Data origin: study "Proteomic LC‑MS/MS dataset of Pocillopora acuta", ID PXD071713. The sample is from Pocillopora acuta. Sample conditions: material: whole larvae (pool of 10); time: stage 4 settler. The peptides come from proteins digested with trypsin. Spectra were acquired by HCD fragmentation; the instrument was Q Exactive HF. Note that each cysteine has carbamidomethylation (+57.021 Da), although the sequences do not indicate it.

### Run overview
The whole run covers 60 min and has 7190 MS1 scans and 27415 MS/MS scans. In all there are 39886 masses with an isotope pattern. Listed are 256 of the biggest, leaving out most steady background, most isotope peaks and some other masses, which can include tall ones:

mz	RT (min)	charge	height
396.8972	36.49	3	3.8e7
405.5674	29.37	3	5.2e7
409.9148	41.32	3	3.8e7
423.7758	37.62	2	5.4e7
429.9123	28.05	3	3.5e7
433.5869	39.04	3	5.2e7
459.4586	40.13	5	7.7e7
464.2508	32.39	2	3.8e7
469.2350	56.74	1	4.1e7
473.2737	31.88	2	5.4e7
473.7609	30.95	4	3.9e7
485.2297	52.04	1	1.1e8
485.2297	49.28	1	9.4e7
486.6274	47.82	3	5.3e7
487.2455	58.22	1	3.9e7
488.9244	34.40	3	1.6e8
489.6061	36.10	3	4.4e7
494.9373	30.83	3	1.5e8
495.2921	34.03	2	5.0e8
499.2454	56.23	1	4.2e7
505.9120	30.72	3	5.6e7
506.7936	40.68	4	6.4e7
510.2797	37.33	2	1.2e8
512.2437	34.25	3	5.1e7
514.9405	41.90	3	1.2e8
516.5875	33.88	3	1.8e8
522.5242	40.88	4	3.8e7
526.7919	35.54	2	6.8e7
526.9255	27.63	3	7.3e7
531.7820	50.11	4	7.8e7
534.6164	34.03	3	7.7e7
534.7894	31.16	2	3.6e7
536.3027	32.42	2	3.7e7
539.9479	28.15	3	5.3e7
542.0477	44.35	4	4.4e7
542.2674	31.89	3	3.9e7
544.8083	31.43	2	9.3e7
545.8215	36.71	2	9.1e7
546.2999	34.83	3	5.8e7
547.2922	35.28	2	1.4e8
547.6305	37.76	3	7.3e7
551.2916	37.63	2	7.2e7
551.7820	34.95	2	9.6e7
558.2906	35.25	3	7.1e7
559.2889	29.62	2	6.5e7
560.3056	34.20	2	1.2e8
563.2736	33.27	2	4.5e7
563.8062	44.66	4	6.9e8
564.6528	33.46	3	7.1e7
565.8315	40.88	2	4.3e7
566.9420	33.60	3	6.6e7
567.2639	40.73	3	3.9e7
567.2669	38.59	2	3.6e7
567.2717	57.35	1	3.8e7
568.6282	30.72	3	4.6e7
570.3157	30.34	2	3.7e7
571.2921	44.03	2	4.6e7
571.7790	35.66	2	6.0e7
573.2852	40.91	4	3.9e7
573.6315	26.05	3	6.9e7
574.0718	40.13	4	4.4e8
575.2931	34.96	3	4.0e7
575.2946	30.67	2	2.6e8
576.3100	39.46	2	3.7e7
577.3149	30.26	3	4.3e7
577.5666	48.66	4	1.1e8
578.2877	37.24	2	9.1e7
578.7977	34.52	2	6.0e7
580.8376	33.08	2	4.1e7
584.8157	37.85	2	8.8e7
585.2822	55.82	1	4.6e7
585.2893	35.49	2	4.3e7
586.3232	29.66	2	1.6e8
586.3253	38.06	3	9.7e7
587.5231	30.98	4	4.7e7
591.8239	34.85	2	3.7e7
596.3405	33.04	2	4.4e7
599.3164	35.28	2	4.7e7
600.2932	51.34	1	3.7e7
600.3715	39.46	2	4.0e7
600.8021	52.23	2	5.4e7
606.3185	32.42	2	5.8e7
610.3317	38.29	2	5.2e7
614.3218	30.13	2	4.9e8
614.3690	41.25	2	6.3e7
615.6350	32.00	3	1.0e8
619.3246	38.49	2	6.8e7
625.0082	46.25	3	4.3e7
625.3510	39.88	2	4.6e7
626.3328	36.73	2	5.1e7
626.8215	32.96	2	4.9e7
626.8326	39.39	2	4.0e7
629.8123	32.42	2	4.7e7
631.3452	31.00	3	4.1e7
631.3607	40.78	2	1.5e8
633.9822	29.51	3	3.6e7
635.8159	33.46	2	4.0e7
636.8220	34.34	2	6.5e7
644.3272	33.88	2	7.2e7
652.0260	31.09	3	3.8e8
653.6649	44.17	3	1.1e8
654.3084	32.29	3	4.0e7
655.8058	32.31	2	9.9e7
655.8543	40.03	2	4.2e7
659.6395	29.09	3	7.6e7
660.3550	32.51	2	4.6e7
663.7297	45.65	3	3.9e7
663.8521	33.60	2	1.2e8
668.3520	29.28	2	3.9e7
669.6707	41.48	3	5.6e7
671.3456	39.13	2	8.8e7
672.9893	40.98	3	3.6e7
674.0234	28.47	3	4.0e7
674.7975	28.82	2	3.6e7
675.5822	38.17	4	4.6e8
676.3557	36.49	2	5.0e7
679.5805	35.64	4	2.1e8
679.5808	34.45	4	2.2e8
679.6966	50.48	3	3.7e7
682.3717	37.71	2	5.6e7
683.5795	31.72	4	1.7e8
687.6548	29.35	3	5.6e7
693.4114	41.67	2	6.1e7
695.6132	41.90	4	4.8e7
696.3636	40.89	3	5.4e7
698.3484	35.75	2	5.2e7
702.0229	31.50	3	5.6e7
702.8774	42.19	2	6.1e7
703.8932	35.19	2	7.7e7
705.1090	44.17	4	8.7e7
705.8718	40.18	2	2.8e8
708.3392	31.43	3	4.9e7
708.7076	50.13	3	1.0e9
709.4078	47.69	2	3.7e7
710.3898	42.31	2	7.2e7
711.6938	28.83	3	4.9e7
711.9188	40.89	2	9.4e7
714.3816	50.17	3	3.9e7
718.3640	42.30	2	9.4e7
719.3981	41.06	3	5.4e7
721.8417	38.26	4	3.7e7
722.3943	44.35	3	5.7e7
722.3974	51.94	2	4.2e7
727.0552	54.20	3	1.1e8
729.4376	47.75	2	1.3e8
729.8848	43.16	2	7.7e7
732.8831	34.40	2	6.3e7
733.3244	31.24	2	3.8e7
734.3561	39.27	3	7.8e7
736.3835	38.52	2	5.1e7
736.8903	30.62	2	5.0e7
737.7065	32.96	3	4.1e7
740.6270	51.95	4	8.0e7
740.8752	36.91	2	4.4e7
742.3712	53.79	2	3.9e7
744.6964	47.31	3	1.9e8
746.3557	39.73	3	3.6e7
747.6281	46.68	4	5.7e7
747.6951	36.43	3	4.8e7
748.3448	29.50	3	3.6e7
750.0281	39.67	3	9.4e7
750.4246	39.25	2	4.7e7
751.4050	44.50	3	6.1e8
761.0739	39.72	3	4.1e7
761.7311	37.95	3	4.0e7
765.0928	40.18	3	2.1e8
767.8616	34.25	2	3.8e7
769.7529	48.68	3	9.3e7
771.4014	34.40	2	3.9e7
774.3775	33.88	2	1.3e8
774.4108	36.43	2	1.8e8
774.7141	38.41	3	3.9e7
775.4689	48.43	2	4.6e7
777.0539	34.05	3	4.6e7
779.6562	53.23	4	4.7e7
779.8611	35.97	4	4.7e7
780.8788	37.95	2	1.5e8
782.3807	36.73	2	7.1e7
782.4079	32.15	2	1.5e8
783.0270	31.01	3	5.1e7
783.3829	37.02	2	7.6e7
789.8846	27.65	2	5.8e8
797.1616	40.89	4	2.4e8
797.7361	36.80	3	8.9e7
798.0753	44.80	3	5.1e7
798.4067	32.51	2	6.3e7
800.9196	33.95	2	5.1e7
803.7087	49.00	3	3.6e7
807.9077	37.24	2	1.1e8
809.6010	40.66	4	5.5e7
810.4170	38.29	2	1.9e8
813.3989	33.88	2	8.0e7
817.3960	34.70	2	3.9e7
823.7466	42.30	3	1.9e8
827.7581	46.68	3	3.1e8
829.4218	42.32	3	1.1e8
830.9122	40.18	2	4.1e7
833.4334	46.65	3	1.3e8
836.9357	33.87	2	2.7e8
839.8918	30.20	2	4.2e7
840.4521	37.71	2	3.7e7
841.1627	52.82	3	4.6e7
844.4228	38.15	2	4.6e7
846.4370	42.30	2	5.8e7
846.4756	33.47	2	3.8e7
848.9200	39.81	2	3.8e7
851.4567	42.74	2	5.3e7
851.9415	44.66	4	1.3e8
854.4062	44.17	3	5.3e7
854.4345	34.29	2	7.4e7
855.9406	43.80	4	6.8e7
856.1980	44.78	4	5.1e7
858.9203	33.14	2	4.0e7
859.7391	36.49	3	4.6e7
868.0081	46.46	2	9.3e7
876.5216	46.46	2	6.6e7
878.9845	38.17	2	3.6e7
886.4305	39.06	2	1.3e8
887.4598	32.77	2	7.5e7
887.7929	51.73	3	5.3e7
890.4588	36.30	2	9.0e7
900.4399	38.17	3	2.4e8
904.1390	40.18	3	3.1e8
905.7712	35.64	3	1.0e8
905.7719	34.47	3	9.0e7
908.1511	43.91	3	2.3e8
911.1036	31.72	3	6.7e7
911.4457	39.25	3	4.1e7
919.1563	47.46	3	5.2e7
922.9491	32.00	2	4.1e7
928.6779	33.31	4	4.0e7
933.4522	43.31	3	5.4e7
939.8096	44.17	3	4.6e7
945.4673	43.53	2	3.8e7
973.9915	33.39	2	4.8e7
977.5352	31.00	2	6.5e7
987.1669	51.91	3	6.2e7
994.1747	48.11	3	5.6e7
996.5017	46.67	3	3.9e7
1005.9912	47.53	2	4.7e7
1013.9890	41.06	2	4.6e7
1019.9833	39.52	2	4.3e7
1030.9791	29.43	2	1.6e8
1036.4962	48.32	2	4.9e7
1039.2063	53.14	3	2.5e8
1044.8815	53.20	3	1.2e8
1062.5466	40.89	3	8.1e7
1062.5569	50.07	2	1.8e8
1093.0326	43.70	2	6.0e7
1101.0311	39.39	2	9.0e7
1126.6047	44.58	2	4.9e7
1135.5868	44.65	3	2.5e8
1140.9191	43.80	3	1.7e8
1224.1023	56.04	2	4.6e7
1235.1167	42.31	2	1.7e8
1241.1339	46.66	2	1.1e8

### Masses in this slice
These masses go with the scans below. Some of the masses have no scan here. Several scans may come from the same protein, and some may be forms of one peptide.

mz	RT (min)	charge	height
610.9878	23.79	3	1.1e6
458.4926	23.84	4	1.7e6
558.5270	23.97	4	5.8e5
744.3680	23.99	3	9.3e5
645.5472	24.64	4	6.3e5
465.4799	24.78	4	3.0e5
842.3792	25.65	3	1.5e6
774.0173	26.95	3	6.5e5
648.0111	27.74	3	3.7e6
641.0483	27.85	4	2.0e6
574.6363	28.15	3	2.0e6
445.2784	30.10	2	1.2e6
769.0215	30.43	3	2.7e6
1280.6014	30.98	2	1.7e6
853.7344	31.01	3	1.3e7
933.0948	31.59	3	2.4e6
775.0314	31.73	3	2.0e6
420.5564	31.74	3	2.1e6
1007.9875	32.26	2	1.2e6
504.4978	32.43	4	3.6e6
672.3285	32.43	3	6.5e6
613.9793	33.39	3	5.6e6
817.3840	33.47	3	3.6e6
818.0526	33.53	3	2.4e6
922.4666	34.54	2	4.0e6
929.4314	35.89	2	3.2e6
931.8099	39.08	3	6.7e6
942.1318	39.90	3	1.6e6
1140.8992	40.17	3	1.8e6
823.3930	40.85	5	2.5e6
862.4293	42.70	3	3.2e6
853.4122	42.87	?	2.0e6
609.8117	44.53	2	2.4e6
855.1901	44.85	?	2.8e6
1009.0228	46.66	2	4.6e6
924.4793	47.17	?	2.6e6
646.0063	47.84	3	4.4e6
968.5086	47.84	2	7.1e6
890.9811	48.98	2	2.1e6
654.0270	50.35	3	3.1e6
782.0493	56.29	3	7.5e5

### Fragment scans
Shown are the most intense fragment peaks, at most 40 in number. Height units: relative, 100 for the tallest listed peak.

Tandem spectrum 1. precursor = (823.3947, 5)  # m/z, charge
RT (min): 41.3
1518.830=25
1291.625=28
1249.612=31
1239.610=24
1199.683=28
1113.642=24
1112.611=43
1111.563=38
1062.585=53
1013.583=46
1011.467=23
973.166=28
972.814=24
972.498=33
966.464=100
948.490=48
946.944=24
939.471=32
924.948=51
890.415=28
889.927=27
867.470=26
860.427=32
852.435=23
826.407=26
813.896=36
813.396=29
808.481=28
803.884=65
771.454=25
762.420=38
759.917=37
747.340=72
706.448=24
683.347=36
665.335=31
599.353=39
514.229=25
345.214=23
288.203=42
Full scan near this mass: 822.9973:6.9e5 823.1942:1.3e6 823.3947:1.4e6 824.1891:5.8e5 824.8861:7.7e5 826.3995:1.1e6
Likeliest peptide: no reliable match

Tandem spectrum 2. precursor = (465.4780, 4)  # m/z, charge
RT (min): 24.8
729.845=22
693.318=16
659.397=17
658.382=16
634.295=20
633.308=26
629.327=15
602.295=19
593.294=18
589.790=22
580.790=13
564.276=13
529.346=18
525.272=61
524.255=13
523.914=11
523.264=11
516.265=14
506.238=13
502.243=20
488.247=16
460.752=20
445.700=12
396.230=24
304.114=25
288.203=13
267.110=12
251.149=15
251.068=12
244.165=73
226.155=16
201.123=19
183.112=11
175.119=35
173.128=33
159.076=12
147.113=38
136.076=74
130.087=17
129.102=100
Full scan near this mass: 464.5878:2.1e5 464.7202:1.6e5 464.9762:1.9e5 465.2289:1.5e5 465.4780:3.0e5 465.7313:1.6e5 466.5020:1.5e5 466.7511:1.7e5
Likeliest peptide: ASLQHEIEEKEEM(ox)IR at M+1 (confidence 0.45); alternatively ASLQ(deam)HEIEEKEEM(ox)IR (confidence 0.20); alternatively none of these (confidence 0.35)
The extra dalton could be deamidation or an isotope peak.
Protein: Epidermal growth factor receptor substrate 15-like 1 (pdam_00010786, A0A3M6UYJ4, Pocillopora damicornis), if the peptide is right
Interpreted peaks, assuming the first: b2 = 159.08, y1 = 175.12, a3 = 244.17, y2 = 288.20, y4 = 564.28, y5-64 = 629.33, y5 = 693.32, y11^2 = 729.85

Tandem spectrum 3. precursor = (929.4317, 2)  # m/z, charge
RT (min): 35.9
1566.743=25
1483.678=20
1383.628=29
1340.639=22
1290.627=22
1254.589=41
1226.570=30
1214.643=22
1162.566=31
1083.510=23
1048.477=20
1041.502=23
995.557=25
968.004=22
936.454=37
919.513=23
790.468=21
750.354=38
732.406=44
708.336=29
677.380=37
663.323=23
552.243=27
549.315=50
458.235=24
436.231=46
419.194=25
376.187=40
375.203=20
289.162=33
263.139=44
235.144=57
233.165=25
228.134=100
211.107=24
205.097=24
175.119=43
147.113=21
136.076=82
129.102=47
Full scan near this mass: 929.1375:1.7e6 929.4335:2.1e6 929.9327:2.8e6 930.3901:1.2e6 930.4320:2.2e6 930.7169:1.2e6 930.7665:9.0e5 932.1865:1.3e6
Likeliest peptide: VQFEQCM(ox)ELQLFNR (confidence 0.99)
Protein: Spectrin alpha chain (PMEA_00020439, A0AAU9XBG0, Pocillopora meandrina)
Interpreted peaks: y1 = 175.12, b2-17 = 211.11, b2 = 228.13, y2 = 289.16, b3 = 375.20, y3 = 436.23, y4 = 549.32, y5 = 677.38, y6 = 790.47, y7 = 919.51, y9-64 = 1162.57, y9 = 1226.57, y10-64 = 1290.63, y11 = 1483.68, y12-64 = 1566.74

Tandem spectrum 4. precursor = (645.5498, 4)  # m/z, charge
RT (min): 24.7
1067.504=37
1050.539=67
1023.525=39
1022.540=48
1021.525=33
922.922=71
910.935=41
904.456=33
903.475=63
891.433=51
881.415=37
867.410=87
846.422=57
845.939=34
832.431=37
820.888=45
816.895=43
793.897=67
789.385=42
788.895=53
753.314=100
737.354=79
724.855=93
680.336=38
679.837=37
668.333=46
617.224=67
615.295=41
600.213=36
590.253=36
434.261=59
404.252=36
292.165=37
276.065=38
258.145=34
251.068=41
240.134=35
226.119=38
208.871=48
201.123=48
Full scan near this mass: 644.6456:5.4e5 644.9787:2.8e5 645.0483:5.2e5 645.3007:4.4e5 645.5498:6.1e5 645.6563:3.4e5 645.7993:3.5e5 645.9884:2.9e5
Likeliest peptide: AVCDNGVQM(ox)IDNGHFAADEIKEK at M+2 (confidence 0.85); alternatively none of these (confidence 0.15)
Protein: Spectrin alpha chain (PMEA_00020439, A0AAU9XBG0, Pocillopora meandrina)
Interpreted peaks: y2-18 = 258.15, y3 = 404.25, b6-17 = 600.21, b6 = 617.22, y12^2 = 679.84, y12^2 isotope = 680.34, y13^2 = 737.35, y14^2 = 793.90, y7 = 832.43, y15^2 = 867.41, y8 = 903.48, y16-17^2 = 922.92, y9 = 1050.54

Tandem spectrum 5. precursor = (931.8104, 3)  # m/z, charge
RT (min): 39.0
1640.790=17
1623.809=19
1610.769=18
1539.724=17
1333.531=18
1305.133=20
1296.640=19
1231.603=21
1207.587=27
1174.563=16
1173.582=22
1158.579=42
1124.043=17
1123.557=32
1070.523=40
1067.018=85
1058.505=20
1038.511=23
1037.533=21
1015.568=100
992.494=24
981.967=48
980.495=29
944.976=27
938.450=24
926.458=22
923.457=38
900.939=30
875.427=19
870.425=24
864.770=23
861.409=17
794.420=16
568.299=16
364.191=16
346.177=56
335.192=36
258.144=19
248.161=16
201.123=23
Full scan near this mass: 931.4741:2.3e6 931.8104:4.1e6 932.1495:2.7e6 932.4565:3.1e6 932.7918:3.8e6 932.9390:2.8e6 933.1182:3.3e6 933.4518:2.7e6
Likeliest peptide: VTYINELAHQLGDEGHPDIELISTK at M+1 (confidence 0.90)
Protein: Spectrin alpha chain (PMEA_00020439, A0AAU9XBG0, Pocillopora meandrina)
Interpreted peaks: b2 = 201.12, y2 = 248.16, y3 = 335.19, b3-18 = 346.18, b3 = 364.19, y10-17^2 = 568.30, y23^3 = 864.77, y17^2 = 944.98, y18^2 = 980.50, y9 = 1015.57, y21^2 = 1158.58, y23^2 = 1296.64, y15 = 1623.81, b15 = 1640.79

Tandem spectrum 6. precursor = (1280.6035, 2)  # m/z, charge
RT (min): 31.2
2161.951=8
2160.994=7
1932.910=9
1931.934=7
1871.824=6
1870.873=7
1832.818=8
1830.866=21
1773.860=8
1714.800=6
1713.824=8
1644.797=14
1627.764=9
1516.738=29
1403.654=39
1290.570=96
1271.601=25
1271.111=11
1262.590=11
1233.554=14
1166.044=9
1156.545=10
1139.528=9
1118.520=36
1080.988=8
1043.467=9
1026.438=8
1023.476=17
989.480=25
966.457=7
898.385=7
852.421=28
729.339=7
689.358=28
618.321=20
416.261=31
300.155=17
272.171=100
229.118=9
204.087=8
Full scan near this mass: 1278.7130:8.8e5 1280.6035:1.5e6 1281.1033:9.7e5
Likeliest peptide: LDAVDNTGEQLIGDEHYASDQIR at M+1 (confidence 0.99)
Protein: Spectrin alpha chain (PMEA_00020439, A0AAU9XBG0, Pocillopora meandrina)
Interpreted peaks: b2 = 229.12, b3 = 300.16, y3 = 416.26, y5 = 618.32, y6 = 689.36, b7 = 729.34, y7 = 852.42, b9-17 = 898.39, y17^2 = 966.46, y8 = 989.48, y18^2 = 1023.48, b10-17 = 1026.44, b10 = 1043.47, y19^2 = 1080.99, y9 = 1118.52, b11-17 = 1139.53, b11 = 1156.55, y21^2 = 1166.04, y10 = 1233.55, p-18^2 = 1271.11, p-17^2 = 1271.60, y11 = 1290.57, y12 = 1403.65, y13 = 1516.74, y14-17 = 1627.76, y14 = 1644.80, y15 = 1773.86, y16 = 1830.87, y19 = 2160.99

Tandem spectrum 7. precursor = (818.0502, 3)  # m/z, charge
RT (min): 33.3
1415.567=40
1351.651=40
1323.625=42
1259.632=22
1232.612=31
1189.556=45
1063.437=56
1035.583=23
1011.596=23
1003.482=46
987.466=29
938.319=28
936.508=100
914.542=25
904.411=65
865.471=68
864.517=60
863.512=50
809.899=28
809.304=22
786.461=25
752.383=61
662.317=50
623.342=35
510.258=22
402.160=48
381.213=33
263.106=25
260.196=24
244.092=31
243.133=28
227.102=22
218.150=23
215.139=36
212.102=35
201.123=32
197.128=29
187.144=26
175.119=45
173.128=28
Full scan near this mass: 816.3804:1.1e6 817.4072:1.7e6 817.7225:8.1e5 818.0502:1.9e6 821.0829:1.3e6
Likeliest peptide: SSFGVPHNESEDEVAIELEYAK at M+2 (confidence 0.85); alternatively none of these (confidence 0.15)
Protein: Eukaryotic translation initiation factor 3 subunit F (PMEA_00003557, A0AAU9XKA5, Pocillopora meandrina)
Interpreted peaks: y2-17 = 201.12, y2 = 218.15, y3 = 381.21, y4 = 510.26, y5 = 623.34, y6 = 752.38, y7 = 865.47, y8 = 936.51, y9 = 1035.58, b13 = 1415.57

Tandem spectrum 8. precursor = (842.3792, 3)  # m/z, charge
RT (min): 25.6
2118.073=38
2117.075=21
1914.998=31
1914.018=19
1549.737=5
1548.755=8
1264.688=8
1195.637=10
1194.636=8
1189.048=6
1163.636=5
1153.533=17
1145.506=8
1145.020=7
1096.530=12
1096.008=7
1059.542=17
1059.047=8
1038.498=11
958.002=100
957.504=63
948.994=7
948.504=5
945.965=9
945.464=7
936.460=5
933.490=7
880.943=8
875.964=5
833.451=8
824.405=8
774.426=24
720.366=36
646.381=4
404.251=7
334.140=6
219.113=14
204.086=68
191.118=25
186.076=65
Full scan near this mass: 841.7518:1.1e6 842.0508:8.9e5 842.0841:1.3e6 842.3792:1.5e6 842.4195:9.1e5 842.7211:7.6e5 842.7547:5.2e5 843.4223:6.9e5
Likeliest peptide: FADDGEELVNSNHYATDEIKEK at M+1 (confidence 0.90)
Protein: Spectrin alpha chain (PMEA_00020439, A0AAU9XBG0, Pocillopora meandrina)
Interpreted peaks: a2 = 191.12, b2 = 219.11, b3 = 334.14, y3 = 404.25, y5 = 646.38, y14^2 = 824.41, y15^2 = 880.94, y8 = 933.49, y16-18^2 = 936.46, y16^2 = 945.46, y16^2 isotope = 945.97, y18^2 = 1038.50, y19^2 = 1096.01, y20-17^2 = 1145.02, y20^2 = 1153.53, y21^2 = 1189.05, y13 = 1548.76

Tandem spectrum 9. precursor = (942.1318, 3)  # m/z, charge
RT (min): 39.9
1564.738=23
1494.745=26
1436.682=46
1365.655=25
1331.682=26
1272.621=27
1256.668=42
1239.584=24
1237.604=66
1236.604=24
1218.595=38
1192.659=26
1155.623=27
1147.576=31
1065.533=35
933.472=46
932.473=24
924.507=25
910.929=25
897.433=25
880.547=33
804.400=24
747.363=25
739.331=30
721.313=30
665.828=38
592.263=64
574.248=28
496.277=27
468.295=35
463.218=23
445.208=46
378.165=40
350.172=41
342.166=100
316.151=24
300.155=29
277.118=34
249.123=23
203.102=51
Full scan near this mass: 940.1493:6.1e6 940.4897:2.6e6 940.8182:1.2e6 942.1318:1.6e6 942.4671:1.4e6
Likeliest peptide: KGHLDDSLQAHQYLADVAEAESWLK (confidence 0.90)
Protein: Spectrin alpha chain (PMEA_00020439, A0AAU9XBG0, Pocillopora meandrina)
Interpreted peaks: b12^2 = 665.83, b13^2 = 747.36, y8 = 933.47, b10 = 1065.53, y10 = 1147.58, y11 = 1218.60, y12 = 1331.68, y13 = 1494.75

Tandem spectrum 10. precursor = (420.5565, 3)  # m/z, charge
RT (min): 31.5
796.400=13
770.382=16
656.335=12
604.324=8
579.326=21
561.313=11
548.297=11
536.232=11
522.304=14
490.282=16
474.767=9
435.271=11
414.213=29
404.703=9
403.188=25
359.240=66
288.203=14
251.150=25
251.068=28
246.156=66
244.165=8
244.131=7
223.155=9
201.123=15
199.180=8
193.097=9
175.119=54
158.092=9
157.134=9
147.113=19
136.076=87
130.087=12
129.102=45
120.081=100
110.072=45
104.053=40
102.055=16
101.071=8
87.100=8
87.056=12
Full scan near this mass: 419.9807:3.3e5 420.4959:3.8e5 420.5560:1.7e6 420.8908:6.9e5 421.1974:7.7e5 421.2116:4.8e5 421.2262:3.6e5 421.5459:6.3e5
Likeliest peptide: YLHLENMLAR (confidence 0.99)
Protein: WD40 repeat-containing protein SMU1 (pdam_00001091, A0A3M6V1Y3, Pocillopora damicornis)
Interpreted peaks: N immonium = 87.06, E immonium = 102.06, M immonium = 104.05, H immonium = 110.07, Y immonium = 136.08, y1-17 = 158.09, y1 = 175.12, internal-LH-28 = 223.16, y2 = 246.16, internal-LH = 251.15, y3 = 359.24, b3 = 414.21, y4 = 490.28, y5 = 604.32, b5 = 656.34, b6 = 770.38
Probable co-eluting peptide: KDYEFGSFLR, 3+, precursor 421.21. Ions: b2 = 244.13, y2 = 288.20, y3 = 435.27, y4 = 522.30, b4 = 536.23, y5 = 579.33

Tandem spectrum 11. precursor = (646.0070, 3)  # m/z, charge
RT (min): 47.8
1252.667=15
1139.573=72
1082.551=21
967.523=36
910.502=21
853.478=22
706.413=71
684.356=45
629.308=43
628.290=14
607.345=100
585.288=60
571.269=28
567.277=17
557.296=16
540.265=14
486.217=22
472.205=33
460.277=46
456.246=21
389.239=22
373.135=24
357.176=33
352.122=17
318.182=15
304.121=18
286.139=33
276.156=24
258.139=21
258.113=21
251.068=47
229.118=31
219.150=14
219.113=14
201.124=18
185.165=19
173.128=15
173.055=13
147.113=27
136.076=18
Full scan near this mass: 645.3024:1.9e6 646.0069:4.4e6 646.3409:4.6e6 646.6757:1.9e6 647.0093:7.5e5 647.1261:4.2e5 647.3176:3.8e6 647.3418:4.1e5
Likeliest peptide: LDAGEVVIGDGGFVFALEK (confidence 0.99)
Protein: Hcy-binding domain-containing protein (pdam_00017049, A0A3M6TR29, Pocillopora damicornis)
Interpreted peaks: y1 = 147.11, internal-GD = 173.06, a2 = 201.12, internal-FA = 219.11, b2 = 229.12, y2 = 276.16, internal-GEV = 286.14, internal-VFA = 318.18, b4 = 357.18, internal-DAGE = 373.14, y3 = 389.24, y4 = 460.28, b5 = 486.22, a6 = 557.30, b6-18 = 567.28, b6 = 585.29, y5 = 607.35, b7 = 684.36, y6 = 706.41, y7 = 853.48, y8 = 910.50, y9 = 967.52, y10 = 1082.55, y11 = 1139.57, y12 = 1252.67

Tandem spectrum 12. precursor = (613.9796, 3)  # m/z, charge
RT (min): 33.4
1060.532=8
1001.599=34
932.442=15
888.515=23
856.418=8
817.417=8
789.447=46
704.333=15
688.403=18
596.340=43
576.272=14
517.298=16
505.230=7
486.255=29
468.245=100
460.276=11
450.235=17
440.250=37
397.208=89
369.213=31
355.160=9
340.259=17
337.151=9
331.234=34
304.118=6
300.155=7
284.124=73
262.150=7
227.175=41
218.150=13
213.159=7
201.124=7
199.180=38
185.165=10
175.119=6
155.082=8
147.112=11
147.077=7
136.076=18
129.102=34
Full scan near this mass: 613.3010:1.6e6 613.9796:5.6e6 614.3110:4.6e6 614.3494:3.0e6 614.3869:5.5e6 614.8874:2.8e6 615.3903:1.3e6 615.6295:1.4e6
Likeliest peptide: KFEDFLKDIQANESR (confidence 0.90)
Protein: Spectrin alpha chain (PMEA_00020439, A0AAU9XBG0, Pocillopora meandrina)
Interpreted peaks: y1 = 175.12, y2 = 262.15, y4 = 505.23, y5 = 576.27, y6 = 704.33, y7 = 817.42, y14^2 = 856.42, y8 = 932.44, y9 = 1060.53
Probable co-eluting peptide: IILVTGGTGLVGK, 2+, precursor 614.39. Ions: y1 = 147.11, b2 = 227.18, b3 = 340.26, y9 = 789.45, y10 = 888.52, y11 = 1001.60

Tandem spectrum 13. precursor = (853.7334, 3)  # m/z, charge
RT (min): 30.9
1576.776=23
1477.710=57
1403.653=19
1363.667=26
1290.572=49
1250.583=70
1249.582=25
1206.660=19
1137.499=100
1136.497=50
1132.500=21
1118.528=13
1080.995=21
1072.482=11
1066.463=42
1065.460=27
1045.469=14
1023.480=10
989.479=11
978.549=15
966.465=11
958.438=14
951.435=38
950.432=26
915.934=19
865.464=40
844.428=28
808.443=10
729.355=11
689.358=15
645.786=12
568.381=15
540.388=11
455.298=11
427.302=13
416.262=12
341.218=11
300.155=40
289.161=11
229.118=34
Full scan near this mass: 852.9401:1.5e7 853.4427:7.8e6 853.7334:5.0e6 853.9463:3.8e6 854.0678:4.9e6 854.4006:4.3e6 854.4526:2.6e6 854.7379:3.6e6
Likeliest peptide: LDAVDNTGEQLIGDEHYASDQIR (confidence 0.99)
Protein: Spectrin alpha chain (PMEA_00020439, A0AAU9XBG0, Pocillopora meandrina)
Interpreted peaks: b2 = 229.12, b3 = 300.16, y3 = 416.26, y11^2 = 645.79, y6 = 689.36, y16^2 = 915.93, y17^2 = 966.47, y8 = 989.48, y18^2 = 1023.48, b20^2 = 1072.48, y19^2 = 1081.00, y9 = 1118.53, b21^2 = 1136.50, y11 = 1290.57, y12 = 1403.65
Probable co-eluting peptide: KVNILADFQEQENR, 2+, precursor 852.44. Ions: y2 = 289.16, b4 = 455.30, b5 = 568.38, y7 = 950.43, y8 = 1065.46, y10 = 1249.58

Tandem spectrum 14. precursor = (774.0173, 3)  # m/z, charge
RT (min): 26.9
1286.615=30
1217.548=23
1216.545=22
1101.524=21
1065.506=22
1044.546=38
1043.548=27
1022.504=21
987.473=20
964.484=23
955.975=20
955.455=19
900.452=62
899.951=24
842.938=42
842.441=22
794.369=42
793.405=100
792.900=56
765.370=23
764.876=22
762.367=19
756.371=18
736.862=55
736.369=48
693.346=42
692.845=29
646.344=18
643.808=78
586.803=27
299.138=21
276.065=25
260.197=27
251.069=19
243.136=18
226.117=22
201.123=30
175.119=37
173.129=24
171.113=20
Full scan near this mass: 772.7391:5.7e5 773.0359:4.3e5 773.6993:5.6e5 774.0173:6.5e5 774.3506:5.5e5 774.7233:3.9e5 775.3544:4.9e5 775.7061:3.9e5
Likeliest peptide: AVCDNGVQM(ox)IDNGHFAADEIK (confidence 0.90)
Protein: Spectrin alpha chain (PMEA_00020439, A0AAU9XBG0, Pocillopora meandrina)
Interpreted peaks: b2 = 171.11, y2 = 260.20, y6 = 646.34, y7 = 793.41, y14-17^2 = 794.37, y9 = 987.47, y10 = 1101.52, y11 = 1216.55, y11 isotope = 1217.55

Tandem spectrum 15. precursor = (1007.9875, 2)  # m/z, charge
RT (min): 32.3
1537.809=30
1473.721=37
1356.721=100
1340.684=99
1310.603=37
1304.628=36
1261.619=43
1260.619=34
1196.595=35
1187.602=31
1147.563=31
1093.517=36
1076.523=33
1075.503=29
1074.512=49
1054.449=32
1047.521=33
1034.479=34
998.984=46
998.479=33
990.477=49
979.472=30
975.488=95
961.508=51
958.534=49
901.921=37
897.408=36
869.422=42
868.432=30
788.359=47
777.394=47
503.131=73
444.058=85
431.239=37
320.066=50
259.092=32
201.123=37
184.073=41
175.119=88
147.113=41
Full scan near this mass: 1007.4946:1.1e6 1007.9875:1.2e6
Likeliest peptide: FISDYRDHISFINEMK (confidence 0.90)
Protein: Spectrin alpha chain (PMEA_00020439, A0AAU9XBG0, Pocillopora meandrina)
Interpreted peaks: y1 = 147.11, y7 = 868.43, b14^2 = 869.42, b7 = 897.41, p-18^2 = 998.98, b8 = 1034.48, b9 = 1147.56

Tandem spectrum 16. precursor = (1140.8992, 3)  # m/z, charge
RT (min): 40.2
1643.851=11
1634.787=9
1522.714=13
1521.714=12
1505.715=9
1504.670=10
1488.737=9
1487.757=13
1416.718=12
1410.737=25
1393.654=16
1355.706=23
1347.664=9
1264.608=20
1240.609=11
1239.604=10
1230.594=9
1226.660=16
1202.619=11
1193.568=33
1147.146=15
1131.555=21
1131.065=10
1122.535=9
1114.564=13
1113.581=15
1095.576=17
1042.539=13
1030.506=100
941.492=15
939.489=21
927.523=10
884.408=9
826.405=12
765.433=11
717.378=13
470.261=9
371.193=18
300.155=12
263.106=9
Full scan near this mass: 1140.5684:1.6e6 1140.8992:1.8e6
Likeliest peptide: DLAAVEDKVTALGSESAQLQEAYPESADEIAAK at M+1 (confidence 0.90)
Protein: Spectrin alpha chain (PMEA_00020439, A0AAU9XBG0, Pocillopora meandrina)
Interpreted peaks: b3 = 300.16, b4 = 371.19, b5 = 470.26, y7 = 717.38, b9 = 941.49, y10 = 1030.51, b10 = 1042.54, b11-18 = 1095.58, b11 = 1113.58, y11 = 1193.57, b12 = 1226.66, y12 = 1264.61, y13 = 1393.65, y14-17 = 1504.67, y14 = 1521.71, y14 isotope = 1522.71, y15 = 1634.79

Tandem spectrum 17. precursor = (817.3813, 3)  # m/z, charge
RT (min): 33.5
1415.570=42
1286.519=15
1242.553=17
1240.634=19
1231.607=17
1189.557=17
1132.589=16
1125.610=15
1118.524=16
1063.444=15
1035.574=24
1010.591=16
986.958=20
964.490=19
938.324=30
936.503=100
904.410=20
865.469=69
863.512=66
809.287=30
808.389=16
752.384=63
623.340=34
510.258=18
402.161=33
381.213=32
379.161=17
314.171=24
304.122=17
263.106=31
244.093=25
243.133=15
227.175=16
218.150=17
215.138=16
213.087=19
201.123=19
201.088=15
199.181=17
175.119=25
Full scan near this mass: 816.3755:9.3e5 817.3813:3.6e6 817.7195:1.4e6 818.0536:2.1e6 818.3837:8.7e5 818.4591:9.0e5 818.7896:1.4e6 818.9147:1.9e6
Likeliest peptide: SSFGVPHNESEDEVAIELEYAK (confidence 0.99)
Protein: Eukaryotic translation initiation factor 3 subunit F (PMEA_00003557, A0AAU9XKA5, Pocillopora meandrina)
Interpreted peaks: y2-17 = 201.12, internal-IE-28 = 215.14, y2 = 218.15, internal-IE = 243.13, internal-NE = 244.09, internal-AIE = 314.17, b4 = 379.16, y3 = 381.21, y4 = 510.26, y5 = 623.34, y6 = 752.38, y7 = 865.47, y8 = 936.50, y17^2 = 986.96, y9 = 1035.57, b12 = 1286.52, b13 = 1415.57

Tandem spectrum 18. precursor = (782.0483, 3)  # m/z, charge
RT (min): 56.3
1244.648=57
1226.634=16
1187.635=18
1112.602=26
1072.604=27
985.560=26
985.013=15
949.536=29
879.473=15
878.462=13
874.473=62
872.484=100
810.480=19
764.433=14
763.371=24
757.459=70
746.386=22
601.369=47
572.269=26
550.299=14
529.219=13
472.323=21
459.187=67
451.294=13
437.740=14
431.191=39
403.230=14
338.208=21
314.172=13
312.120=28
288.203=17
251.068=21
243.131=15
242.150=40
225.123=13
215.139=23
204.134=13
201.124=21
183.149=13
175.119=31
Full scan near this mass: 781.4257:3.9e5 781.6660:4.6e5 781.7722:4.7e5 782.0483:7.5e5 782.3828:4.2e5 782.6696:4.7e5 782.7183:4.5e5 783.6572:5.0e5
Likeliest peptide: (pyro)-QEAFLADDNLGDSLDGVEALIR (confidence 0.99)
Protein: Spectrin alpha chain (PMEA_00020439, A0AAU9XBG0, Pocillopora meandrina)
Interpreted peaks: y1 = 175.12, internal-SL = 201.12, y2 = 288.20, b3 = 312.12, internal-EAL = 314.17, a4 = 431.19, b4 = 459.19, y4 = 472.32, b5 = 572.27, y5 = 601.37, y7 = 757.46, y8 = 872.48, y9 = 985.56, y10 = 1072.60, y11 = 1187.64, y12-18 = 1226.63, y12 = 1244.65

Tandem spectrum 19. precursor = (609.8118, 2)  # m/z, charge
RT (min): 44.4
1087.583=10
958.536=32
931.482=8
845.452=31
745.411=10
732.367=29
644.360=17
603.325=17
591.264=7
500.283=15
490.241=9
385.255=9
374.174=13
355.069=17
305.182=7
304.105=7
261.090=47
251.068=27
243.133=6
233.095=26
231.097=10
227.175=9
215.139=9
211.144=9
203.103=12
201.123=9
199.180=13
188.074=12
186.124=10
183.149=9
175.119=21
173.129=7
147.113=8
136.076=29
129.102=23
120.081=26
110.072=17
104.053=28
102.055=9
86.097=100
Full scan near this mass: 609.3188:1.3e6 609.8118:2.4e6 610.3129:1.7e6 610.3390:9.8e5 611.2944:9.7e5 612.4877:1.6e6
Likeliest peptide: MELLELWER (confidence 0.99)
Protein: Spectrin alpha chain (PMEA_00020439, A0AAU9XBG0, Pocillopora meandrina)
Interpreted peaks: L/I immonium = 86.10, E immonium = 102.06, M immonium = 104.05, y1 = 175.12, internal-LL-28 = 199.18, internal-EL-28 = 215.14, internal-LL = 227.18, a2 = 233.10, internal-EL = 243.13, b2 = 261.09, b3 = 374.17, y3 = 490.24, y4 = 603.33, y5 = 732.37, y6 = 845.45, y7 = 958.54, y8 = 1087.58

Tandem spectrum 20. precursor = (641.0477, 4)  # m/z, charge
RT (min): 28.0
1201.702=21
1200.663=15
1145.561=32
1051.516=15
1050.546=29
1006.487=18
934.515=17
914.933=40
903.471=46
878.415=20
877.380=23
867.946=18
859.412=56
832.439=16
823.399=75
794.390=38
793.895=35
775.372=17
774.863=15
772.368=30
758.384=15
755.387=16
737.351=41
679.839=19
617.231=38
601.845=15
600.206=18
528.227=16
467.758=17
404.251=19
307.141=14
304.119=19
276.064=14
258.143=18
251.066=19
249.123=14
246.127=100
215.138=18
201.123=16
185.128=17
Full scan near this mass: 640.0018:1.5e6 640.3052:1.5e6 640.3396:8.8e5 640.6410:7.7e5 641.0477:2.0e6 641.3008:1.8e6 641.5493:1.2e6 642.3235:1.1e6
Likeliest peptide: AVCDNGVQMIDNGHFAADEIKEK (confidence 0.90)
Protein: Spectrin alpha chain (PMEA_00020439, A0AAU9XBG0, Pocillopora meandrina)
Interpreted peaks: y2-18 = 258.14, y3 = 404.25, b6-17 = 600.21, b6 = 617.23, y12^2 = 679.84, y13^2 = 737.35, y14^2 = 793.90, y14^2 isotope = 794.39, y7 = 832.44, y15^2 = 859.41, y8 = 903.47, y16-17^2 = 914.93, y9 = 1050.55

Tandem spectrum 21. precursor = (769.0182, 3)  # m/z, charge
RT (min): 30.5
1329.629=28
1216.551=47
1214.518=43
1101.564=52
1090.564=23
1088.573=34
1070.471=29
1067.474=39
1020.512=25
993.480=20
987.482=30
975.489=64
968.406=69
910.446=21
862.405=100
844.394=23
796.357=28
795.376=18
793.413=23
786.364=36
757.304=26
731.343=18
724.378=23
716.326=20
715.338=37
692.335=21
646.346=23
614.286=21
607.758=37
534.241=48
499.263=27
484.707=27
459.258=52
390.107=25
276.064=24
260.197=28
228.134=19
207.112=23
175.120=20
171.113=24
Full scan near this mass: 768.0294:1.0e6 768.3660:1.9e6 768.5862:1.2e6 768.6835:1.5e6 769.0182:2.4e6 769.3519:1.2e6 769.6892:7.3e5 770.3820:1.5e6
Likeliest peptide: AVCDNGVQMIDNGHFAADEIK at M+1 (confidence 0.90)
Protein: Spectrin alpha chain (PMEA_00020439, A0AAU9XBG0, Pocillopora meandrina)
Interpreted peaks: b2 = 171.11, y2 = 260.20, internal-CDN = 390.11, y6 = 646.35, y14-17^2 = 786.36, y7 = 793.41, y15^2 = 844.39, y9 = 987.48, y19^2 = 1067.47, b10-18 = 1070.47, y11 = 1216.55, y12 = 1329.63

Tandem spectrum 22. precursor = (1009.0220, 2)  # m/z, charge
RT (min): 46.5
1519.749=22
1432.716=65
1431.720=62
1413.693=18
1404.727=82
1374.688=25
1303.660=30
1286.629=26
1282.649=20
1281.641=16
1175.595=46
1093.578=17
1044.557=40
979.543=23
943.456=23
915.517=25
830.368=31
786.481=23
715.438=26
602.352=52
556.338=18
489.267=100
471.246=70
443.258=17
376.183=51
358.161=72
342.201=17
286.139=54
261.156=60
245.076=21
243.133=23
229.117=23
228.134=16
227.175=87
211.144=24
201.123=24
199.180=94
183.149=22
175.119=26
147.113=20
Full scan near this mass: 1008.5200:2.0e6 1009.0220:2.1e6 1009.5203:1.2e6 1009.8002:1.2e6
Likeliest peptide: VGEVLDPDVNPFYQIVGR (confidence 0.90)
Protein: PLAT domain-containing protein (pdam_00015588, A0A3M6TDQ9, Pocillopora damicornis)
Interpreted peaks: y1 = 175.12, b3 = 286.14, y8 = 979.54, y9 = 1093.58, y12 = 1404.73, y13 = 1519.75

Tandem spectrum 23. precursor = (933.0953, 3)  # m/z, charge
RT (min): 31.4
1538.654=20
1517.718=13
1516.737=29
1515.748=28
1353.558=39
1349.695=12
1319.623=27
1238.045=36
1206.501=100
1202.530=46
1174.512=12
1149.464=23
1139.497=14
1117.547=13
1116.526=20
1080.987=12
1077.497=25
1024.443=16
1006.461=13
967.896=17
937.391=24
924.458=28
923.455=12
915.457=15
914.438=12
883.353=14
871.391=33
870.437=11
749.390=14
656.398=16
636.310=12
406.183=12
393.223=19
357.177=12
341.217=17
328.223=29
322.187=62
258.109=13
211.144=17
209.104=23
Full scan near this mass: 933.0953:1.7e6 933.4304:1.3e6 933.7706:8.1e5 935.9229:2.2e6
Likeliest peptide: LAHAGADIIGINCHFGPDECIEACR at M+1 (confidence 0.90)
Protein: Hcy-binding domain-containing protein (pdam_00017049, A0A3M6TR29, Pocillopora damicornis)
Interpreted peaks: internal-AH = 209.10, b3 = 322.19, internal-GADI = 357.18, b4 = 393.22, y3 = 406.18, b7 = 636.31, b8 = 749.39, y23^3 = 871.39, y7 = 937.39, y16^2 = 967.90, y17^2 = 1024.44, y18^2 = 1080.99, y9 = 1149.46, y21^2 = 1202.53, y10 = 1206.50, y22^2 = 1238.05, y11 = 1353.56

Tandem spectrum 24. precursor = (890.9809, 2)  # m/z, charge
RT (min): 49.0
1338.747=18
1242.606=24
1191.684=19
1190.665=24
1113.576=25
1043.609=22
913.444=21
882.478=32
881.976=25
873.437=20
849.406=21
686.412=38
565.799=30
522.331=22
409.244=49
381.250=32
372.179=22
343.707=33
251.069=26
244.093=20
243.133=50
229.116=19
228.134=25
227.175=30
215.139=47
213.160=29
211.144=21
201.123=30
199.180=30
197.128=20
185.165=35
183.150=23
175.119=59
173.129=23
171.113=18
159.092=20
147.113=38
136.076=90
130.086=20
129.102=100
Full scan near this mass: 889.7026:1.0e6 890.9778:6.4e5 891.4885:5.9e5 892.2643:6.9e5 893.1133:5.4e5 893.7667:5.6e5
Likeliest peptide: (pyro)-QIAILETVEDIQNRR (confidence 0.90)
Protein: Spectrin alpha chain (PMEA_00020439, A0AAU9XBG0, Pocillopora meandrina)
Interpreted peaks: y1 = 175.12, a2 = 197.13, a4 = 381.25, b4 = 409.24, b5 = 522.33, y9^2 = 565.80, y5 = 686.41, p-18^2 = 881.98, p-17^2 = 882.48, y7-17 = 913.44, y9-17 = 1113.58, y10-17 = 1242.61

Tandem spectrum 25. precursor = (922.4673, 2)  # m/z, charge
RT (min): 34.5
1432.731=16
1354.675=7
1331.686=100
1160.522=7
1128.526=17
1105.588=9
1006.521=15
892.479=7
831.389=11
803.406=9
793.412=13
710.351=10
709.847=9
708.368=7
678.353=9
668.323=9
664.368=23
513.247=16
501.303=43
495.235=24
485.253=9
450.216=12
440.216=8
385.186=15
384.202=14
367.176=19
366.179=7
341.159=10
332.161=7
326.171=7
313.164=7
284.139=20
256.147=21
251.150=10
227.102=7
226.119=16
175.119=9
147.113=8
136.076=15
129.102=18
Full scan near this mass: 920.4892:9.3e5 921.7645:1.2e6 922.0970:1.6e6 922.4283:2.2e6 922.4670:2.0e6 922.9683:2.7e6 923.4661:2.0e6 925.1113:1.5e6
Likeliest peptide: AGPWTPEVNVEYPSAVK (confidence 0.99)
Protein: Hcy-binding domain-containing protein (pdam_00017049, A0A3M6TR29, Pocillopora damicornis)
Interpreted peaks: y1-18 = 129.10, Y immonium = 136.08, y1 = 147.11, b3 = 226.12, internal-PE = 227.10, internal-PW-28 = 256.15, internal-PW = 284.14, internal-PEV = 326.17, internal-GPW = 341.16, internal-PWT-18 = 367.18, internal-PWT = 385.19, internal-PEVN = 440.22, a5 = 485.25, b5-18 = 495.24, y5 = 501.30, b5 = 513.25, y6 = 664.37, internal-PEVNVE = 668.32, internal-PWTPEV = 710.35, y7 = 793.41, y8 = 892.48, y9 = 1006.52, y10 = 1105.59, y12 = 1331.69, y13 = 1432.73

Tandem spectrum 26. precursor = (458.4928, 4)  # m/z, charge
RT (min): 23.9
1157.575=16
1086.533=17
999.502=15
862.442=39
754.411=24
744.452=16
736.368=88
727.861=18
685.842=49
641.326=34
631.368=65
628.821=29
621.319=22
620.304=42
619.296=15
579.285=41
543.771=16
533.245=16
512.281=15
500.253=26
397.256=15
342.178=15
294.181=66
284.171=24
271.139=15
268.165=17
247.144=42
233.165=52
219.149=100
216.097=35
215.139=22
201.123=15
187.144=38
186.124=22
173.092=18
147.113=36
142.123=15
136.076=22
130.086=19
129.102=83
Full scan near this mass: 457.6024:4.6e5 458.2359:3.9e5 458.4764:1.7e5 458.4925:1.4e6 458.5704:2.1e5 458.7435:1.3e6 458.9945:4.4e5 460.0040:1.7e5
Likeliest peptide: VFITNVASHGGKPNDFK (confidence 0.99)
Protein: CUB domain-containing protein (pdam_00013091, A0A3M6TJU3, Pocillopora damicornis)
Interpreted peaks: y1-18 = 129.10, y1-17 = 130.09, y1 = 147.11, internal-GK = 186.12, internal-IT-28 = 187.14, internal-IT = 215.14, internal-TN = 216.10, a2 = 219.15, b2 = 247.14, y2 = 294.18, y9^2 = 500.25, y10^2 = 543.77, y11^2 = 579.29, y5 = 620.30, y12^2 = 628.82, y13^2 = 685.84, y14-17^2 = 727.86, y14^2 = 736.37, y8 = 862.44, y9 = 999.50, y10 = 1086.53, y11 = 1157.58

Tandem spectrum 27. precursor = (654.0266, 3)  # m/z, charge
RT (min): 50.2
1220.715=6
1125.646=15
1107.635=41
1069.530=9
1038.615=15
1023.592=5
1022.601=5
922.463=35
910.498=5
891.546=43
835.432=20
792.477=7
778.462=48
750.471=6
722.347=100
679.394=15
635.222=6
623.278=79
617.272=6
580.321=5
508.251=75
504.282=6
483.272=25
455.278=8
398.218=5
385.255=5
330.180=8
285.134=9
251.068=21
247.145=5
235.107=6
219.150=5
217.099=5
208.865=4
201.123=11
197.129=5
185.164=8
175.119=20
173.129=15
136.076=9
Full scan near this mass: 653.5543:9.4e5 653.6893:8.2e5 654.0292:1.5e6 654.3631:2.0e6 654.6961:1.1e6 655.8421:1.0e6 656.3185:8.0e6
Likeliest peptide: VFVHPVVLFSIVDGFER (confidence 0.99)
Protein: Eukaryotic translation initiation factor 3 subunit F (PMEA_00003557, A0AAU9XKA5, Pocillopora meandrina)
Interpreted peaks: internal-SI-28 = 173.13, y1 = 175.12, internal-PV = 197.13, internal-SI = 201.12, internal-FS-18 = 217.10, a2 = 219.15, internal-FS = 235.11, b2 = 247.15, a4 = 455.28, b4 = 483.27, y4 = 508.25, b5 = 580.32, y5 = 623.28, b6 = 679.39, y6 = 722.35, a7 = 750.47, b7 = 778.46, y7 = 835.43, b8 = 891.55, y8 = 922.46, b9 = 1038.62, y9 = 1069.53, b10-18 = 1107.64, b10 = 1125.65, b11-18 = 1220.72

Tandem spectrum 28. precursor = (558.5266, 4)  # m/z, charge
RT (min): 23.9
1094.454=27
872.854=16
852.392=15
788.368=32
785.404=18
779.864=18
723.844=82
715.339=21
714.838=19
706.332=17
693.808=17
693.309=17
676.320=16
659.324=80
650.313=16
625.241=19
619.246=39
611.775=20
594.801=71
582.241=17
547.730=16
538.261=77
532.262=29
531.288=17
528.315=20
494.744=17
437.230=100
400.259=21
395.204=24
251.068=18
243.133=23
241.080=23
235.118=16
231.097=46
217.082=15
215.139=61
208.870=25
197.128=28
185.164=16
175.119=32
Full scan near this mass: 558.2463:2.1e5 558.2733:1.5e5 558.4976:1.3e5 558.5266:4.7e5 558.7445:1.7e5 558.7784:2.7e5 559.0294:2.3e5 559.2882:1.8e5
Likeliest peptide: KSALQQEEELSDARDELNR (confidence 0.99)
Protein: Epidermal growth factor receptor substrate 15-like 1 (pdam_00010786, A0A3M6UYJ4, Pocillopora damicornis)
Interpreted peaks: y1 = 175.12, internal-EL-28 = 215.14, internal-EL = 243.13, b4 = 400.26, y7^2 = 437.23, y8^2 = 494.74, b5 = 528.32, y4 = 531.29, y9^2 = 538.26, y10^2 = 594.80, y11-18^2 = 650.31, y11^2 = 659.32, b13-18^2 = 706.33, y12-18^2 = 714.84, b13^2 = 715.34, y12^2 = 723.84, y13-17^2 = 779.86, b7 = 785.40, y13^2 = 788.37, y14^2 = 852.39

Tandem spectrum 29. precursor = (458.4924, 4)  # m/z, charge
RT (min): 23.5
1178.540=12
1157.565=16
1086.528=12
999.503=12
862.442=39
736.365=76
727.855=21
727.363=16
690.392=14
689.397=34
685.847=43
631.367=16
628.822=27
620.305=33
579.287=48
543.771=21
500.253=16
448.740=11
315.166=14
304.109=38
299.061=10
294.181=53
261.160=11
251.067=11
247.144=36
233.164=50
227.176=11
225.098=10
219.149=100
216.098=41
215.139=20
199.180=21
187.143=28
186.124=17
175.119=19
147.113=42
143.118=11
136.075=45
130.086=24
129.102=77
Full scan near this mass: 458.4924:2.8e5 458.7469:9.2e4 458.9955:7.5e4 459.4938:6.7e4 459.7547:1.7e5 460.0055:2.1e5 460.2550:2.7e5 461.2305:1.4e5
The same precursor as scan 26 and at about the same time. Shared peaks include that scan's y9^2, y10, y10^2, y11, y11^2, y12^2, y13^2 and y14^2.
Likeliest peptide: VFITNVASHGGKPNDFK (confidence 0.99)
Protein: CUB domain-containing protein (pdam_00013091, A0A3M6TJU3, Pocillopora damicornis)
Interpreted peaks: y1-18 = 129.10, y1-17 = 130.09, y1 = 147.11, internal-GK = 186.12, internal-IT-28 = 187.14, internal-IT = 215.14, internal-TN = 216.10, a2 = 219.15, internal-SH = 225.10, internal-FI-28 = 233.16, b2 = 247.14, internal-FI = 261.16, y2 = 294.18, internal-TNV = 315.17, y9^2 = 500.25, y10^2 = 543.77, y11^2 = 579.29, y5 = 620.31, y12^2 = 628.82, y13^2 = 685.85, y14-18^2 = 727.36, y14-17^2 = 727.86, y14^2 = 736.37, y8 = 862.44, y9 = 999.50, y10 = 1086.53, y11 = 1157.57

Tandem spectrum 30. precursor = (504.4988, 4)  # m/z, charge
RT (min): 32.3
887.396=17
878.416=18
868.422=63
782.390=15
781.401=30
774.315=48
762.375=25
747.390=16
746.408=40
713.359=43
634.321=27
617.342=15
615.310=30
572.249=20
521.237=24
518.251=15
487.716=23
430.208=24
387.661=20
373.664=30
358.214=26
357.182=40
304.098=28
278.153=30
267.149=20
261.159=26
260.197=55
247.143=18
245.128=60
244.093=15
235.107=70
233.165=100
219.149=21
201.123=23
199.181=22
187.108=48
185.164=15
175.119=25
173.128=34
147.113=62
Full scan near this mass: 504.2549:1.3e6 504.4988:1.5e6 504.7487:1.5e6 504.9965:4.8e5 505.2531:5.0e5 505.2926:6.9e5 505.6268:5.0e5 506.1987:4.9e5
Likeliest peptide: FISDYRDHISFINEMK (confidence 0.99)
Protein: Spectrin alpha chain (PMEA_00020439, A0AAU9XBG0, Pocillopora meandrina)
Interpreted peaks: y1 = 147.11, a2 = 233.17, b2 = 261.16, y2 = 278.15, y4 = 521.24, y5 = 634.32, y7 = 868.42

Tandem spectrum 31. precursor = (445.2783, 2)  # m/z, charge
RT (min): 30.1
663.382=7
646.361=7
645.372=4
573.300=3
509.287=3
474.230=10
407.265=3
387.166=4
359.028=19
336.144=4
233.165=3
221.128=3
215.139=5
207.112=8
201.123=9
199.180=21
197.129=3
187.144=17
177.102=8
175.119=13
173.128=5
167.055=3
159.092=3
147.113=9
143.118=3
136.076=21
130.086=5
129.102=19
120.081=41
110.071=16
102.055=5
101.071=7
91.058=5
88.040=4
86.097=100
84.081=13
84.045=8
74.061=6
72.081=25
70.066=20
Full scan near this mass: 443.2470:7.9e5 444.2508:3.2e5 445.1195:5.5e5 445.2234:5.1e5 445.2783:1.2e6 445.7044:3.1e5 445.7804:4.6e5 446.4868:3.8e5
Likeliest peptide: LIQQFLK (confidence 0.90)
Protein: WD40 repeat-containing protein SMU1 (pdam_00001091, A0A3M6V1Y3, Pocillopora damicornis)
Interpreted peaks: Q-17 immonium = 84.05, K-17 immonium = 84.08, L/I immonium = 86.10, Q immonium = 101.07, F immonium = 120.08, y1-18 = 129.10, y1-17 = 130.09, y1 = 147.11, a2 = 199.18, y3 = 407.27, y5-17 = 646.36, y5 = 663.38

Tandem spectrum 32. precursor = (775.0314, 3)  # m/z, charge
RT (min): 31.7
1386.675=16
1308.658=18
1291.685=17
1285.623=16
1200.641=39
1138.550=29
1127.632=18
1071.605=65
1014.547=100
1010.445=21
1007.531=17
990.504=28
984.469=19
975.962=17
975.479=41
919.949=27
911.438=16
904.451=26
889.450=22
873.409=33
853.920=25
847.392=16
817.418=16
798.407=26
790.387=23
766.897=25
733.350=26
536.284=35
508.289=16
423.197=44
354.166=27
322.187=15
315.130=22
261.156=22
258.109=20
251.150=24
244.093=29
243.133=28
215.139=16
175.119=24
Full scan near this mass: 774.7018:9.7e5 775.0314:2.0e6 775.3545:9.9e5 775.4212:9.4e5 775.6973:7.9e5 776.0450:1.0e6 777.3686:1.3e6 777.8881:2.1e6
Likeliest peptide: AGADVM(ox)QTFTFYASDDKLGNR (confidence 0.90)
Protein: Hcy-binding domain-containing protein (pdam_00017049, A0A3M6TR29, Pocillopora damicornis)
Interpreted peaks: y1 = 175.12, internal-GAD = 244.09, b4 = 315.13, y7 = 817.42, y15-17^2 = 873.41, y8 = 904.45, y9 = 975.48, y10 = 1138.55, y11 = 1285.62, y12 = 1386.68

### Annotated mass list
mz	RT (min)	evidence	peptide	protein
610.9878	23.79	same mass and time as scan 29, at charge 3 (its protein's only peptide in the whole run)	VFITNVASHGGKPNDFK	CUB domain-containing protein (A0A3M6TJU3) (rests on one peptide)
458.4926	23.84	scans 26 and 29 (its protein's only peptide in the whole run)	VFITNVASHGGKPNDFK	CUB domain-containing protein (A0A3M6TJU3) (rests on one peptide)
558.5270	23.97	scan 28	KSALQQEEELSDARDELNR	Epidermal growth factor receptor substrate 15-like 1 (A0A3M6UYJ4)
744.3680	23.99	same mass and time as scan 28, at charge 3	KSALQQEEELSDARDELNR	Epidermal growth factor receptor substrate 15-like 1 (A0A3M6UYJ4)
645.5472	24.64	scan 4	AVCDNGVQM(ox)IDNGHFAADEIKEK at M+2	Spectrin alpha chain (A0AAU9XBG0)
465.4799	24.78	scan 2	ASLQHEIEEKEEM(ox)IR at M+1 (only a guess)	Epidermal growth factor receptor substrate 15-like 1 (A0A3M6UYJ4), if the peptide is right
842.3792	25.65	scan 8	FADDGEELVNSNHYATDEIKEK at M+1	Spectrin alpha chain (A0AAU9XBG0)
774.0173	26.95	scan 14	AVCDNGVQM(ox)IDNGHFAADEIK	Spectrin alpha chain (A0AAU9XBG0)
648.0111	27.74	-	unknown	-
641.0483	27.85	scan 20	AVCDNGVQMIDNGHFAADEIKEK	Spectrin alpha chain (A0AAU9XBG0)
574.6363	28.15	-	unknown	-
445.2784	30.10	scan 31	LIQQFLK	WD40 repeat-containing protein SMU1 (A0A3M6V1Y3)
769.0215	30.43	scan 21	AVCDNGVQMIDNGHFAADEIK at M+1	Spectrin alpha chain (A0AAU9XBG0)
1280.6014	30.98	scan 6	LDAVDNTGEQLIGDEHYASDQIR at M+1	Spectrin alpha chain (A0AAU9XBG0)
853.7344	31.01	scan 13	LDAVDNTGEQLIGDEHYASDQIR	Spectrin alpha chain (A0AAU9XBG0)
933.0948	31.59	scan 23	LAHAGADIIGINCHFGPDECIEACR at M+1	Hcy-binding domain-containing protein (A0A3M6TR29)
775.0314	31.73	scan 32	AGADVM(ox)QTFTFYASDDKLGNR	Hcy-binding domain-containing protein (A0A3M6TR29)
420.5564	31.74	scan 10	YLHLENMLAR	WD40 repeat-containing protein SMU1 (A0A3M6V1Y3)
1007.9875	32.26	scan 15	FISDYRDHISFINEMK	Spectrin alpha chain (A0AAU9XBG0)
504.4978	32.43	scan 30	FISDYRDHISFINEMK	Spectrin alpha chain (A0AAU9XBG0)
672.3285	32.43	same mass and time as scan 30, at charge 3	FISDYRDHISFINEMK	Spectrin alpha chain (A0AAU9XBG0)
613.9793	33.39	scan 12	KFEDFLKDIQANESR	Spectrin alpha chain (A0AAU9XBG0)
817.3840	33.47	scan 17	SSFGVPHNESEDEVAIELEYAK	Eukaryotic translation initiation factor 3 subunit F (A0AAU9XKA5)
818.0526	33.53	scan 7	SSFGVPHNESEDEVAIELEYAK at M+2	Eukaryotic translation initiation factor 3 subunit F (A0AAU9XKA5)
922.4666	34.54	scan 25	AGPWTPEVNVEYPSAVK	Hcy-binding domain-containing protein (A0A3M6TR29)
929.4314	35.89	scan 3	VQFEQCM(ox)ELQLFNR	Spectrin alpha chain (A0AAU9XBG0)
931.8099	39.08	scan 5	VTYINELAHQLGDEGHPDIELISTK at M+1	Spectrin alpha chain (A0AAU9XBG0)
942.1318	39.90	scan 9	KGHLDDSLQAHQYLADVAEAESWLK	Spectrin alpha chain (A0AAU9XBG0)
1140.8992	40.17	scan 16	DLAAVEDKVTALGSESAQLQEAYPESADEIAAK at M+1	Spectrin alpha chain (A0AAU9XBG0)
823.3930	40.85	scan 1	unknown	-
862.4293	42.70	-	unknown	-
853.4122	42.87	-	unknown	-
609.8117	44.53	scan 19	MELLELWER	Spectrin alpha chain (A0AAU9XBG0)
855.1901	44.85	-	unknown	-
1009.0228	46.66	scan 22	VGEVLDPDVNPFYQIVGR	PLAT domain-containing protein (A0A3M6TDQ9)
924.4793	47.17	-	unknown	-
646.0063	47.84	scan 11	LDAGEVVIGDGGFVFALEK	Hcy-binding domain-containing protein (A0A3M6TR29)
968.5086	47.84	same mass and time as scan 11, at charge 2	LDAGEVVIGDGGFVFALEK	Hcy-binding domain-containing protein (A0A3M6TR29)
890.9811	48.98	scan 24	(pyro)-QIAILETVEDIQNRR	Spectrin alpha chain (A0AAU9XBG0)
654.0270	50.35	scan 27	VFVHPVVLFSIVDGFER	Eukaryotic translation initiation factor 3 subunit F (A0AAU9XKA5)
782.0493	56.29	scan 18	(pyro)-QEAFLADDNLGDSLDGVEALIR	Spectrin alpha chain (A0AAU9XBG0)

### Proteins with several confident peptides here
- Scans 3, 4, 5, 6, 8, 9, 12, 13, 14, 15, 16, 18, 19, 20, 21, 24 and 30: 13 peptides of Spectrin alpha chain (PMEA_00020439, A0AAU9XBG0, Pocillopora meandrina). These scans cover residues 8-22, 193-232, 306-338, 369-384, 423-444, 453-461, 464-477, 489-510, 631-653, 845-867 and 886-910 of its 2415 residues.
- Scans 7, 17 and 27: 2 peptides of Eukaryotic translation initiation factor 3 subunit F (PMEA_00003557, A0AAU9XKA5, Pocillopora meandrina). These scans cover residues 12-28 and 53-74 of its 278 residues.
- Scans 10 and 31: 2 peptides of WD40 repeat-containing protein SMU1 (pdam_00001091, A0A3M6V1Y3, Pocillopora damicornis). These scans cover residues 13-19 and 114-123 of its 513 residues.
- Scans 11, 23, 25 and 32: 4 peptides of Hcy-binding domain-containing protein (pdam_00017049, A0A3M6TR29, Pocillopora damicornis). These scans cover residues 11-29, 35-51, 60-80 and 198-222 of its 424 residues.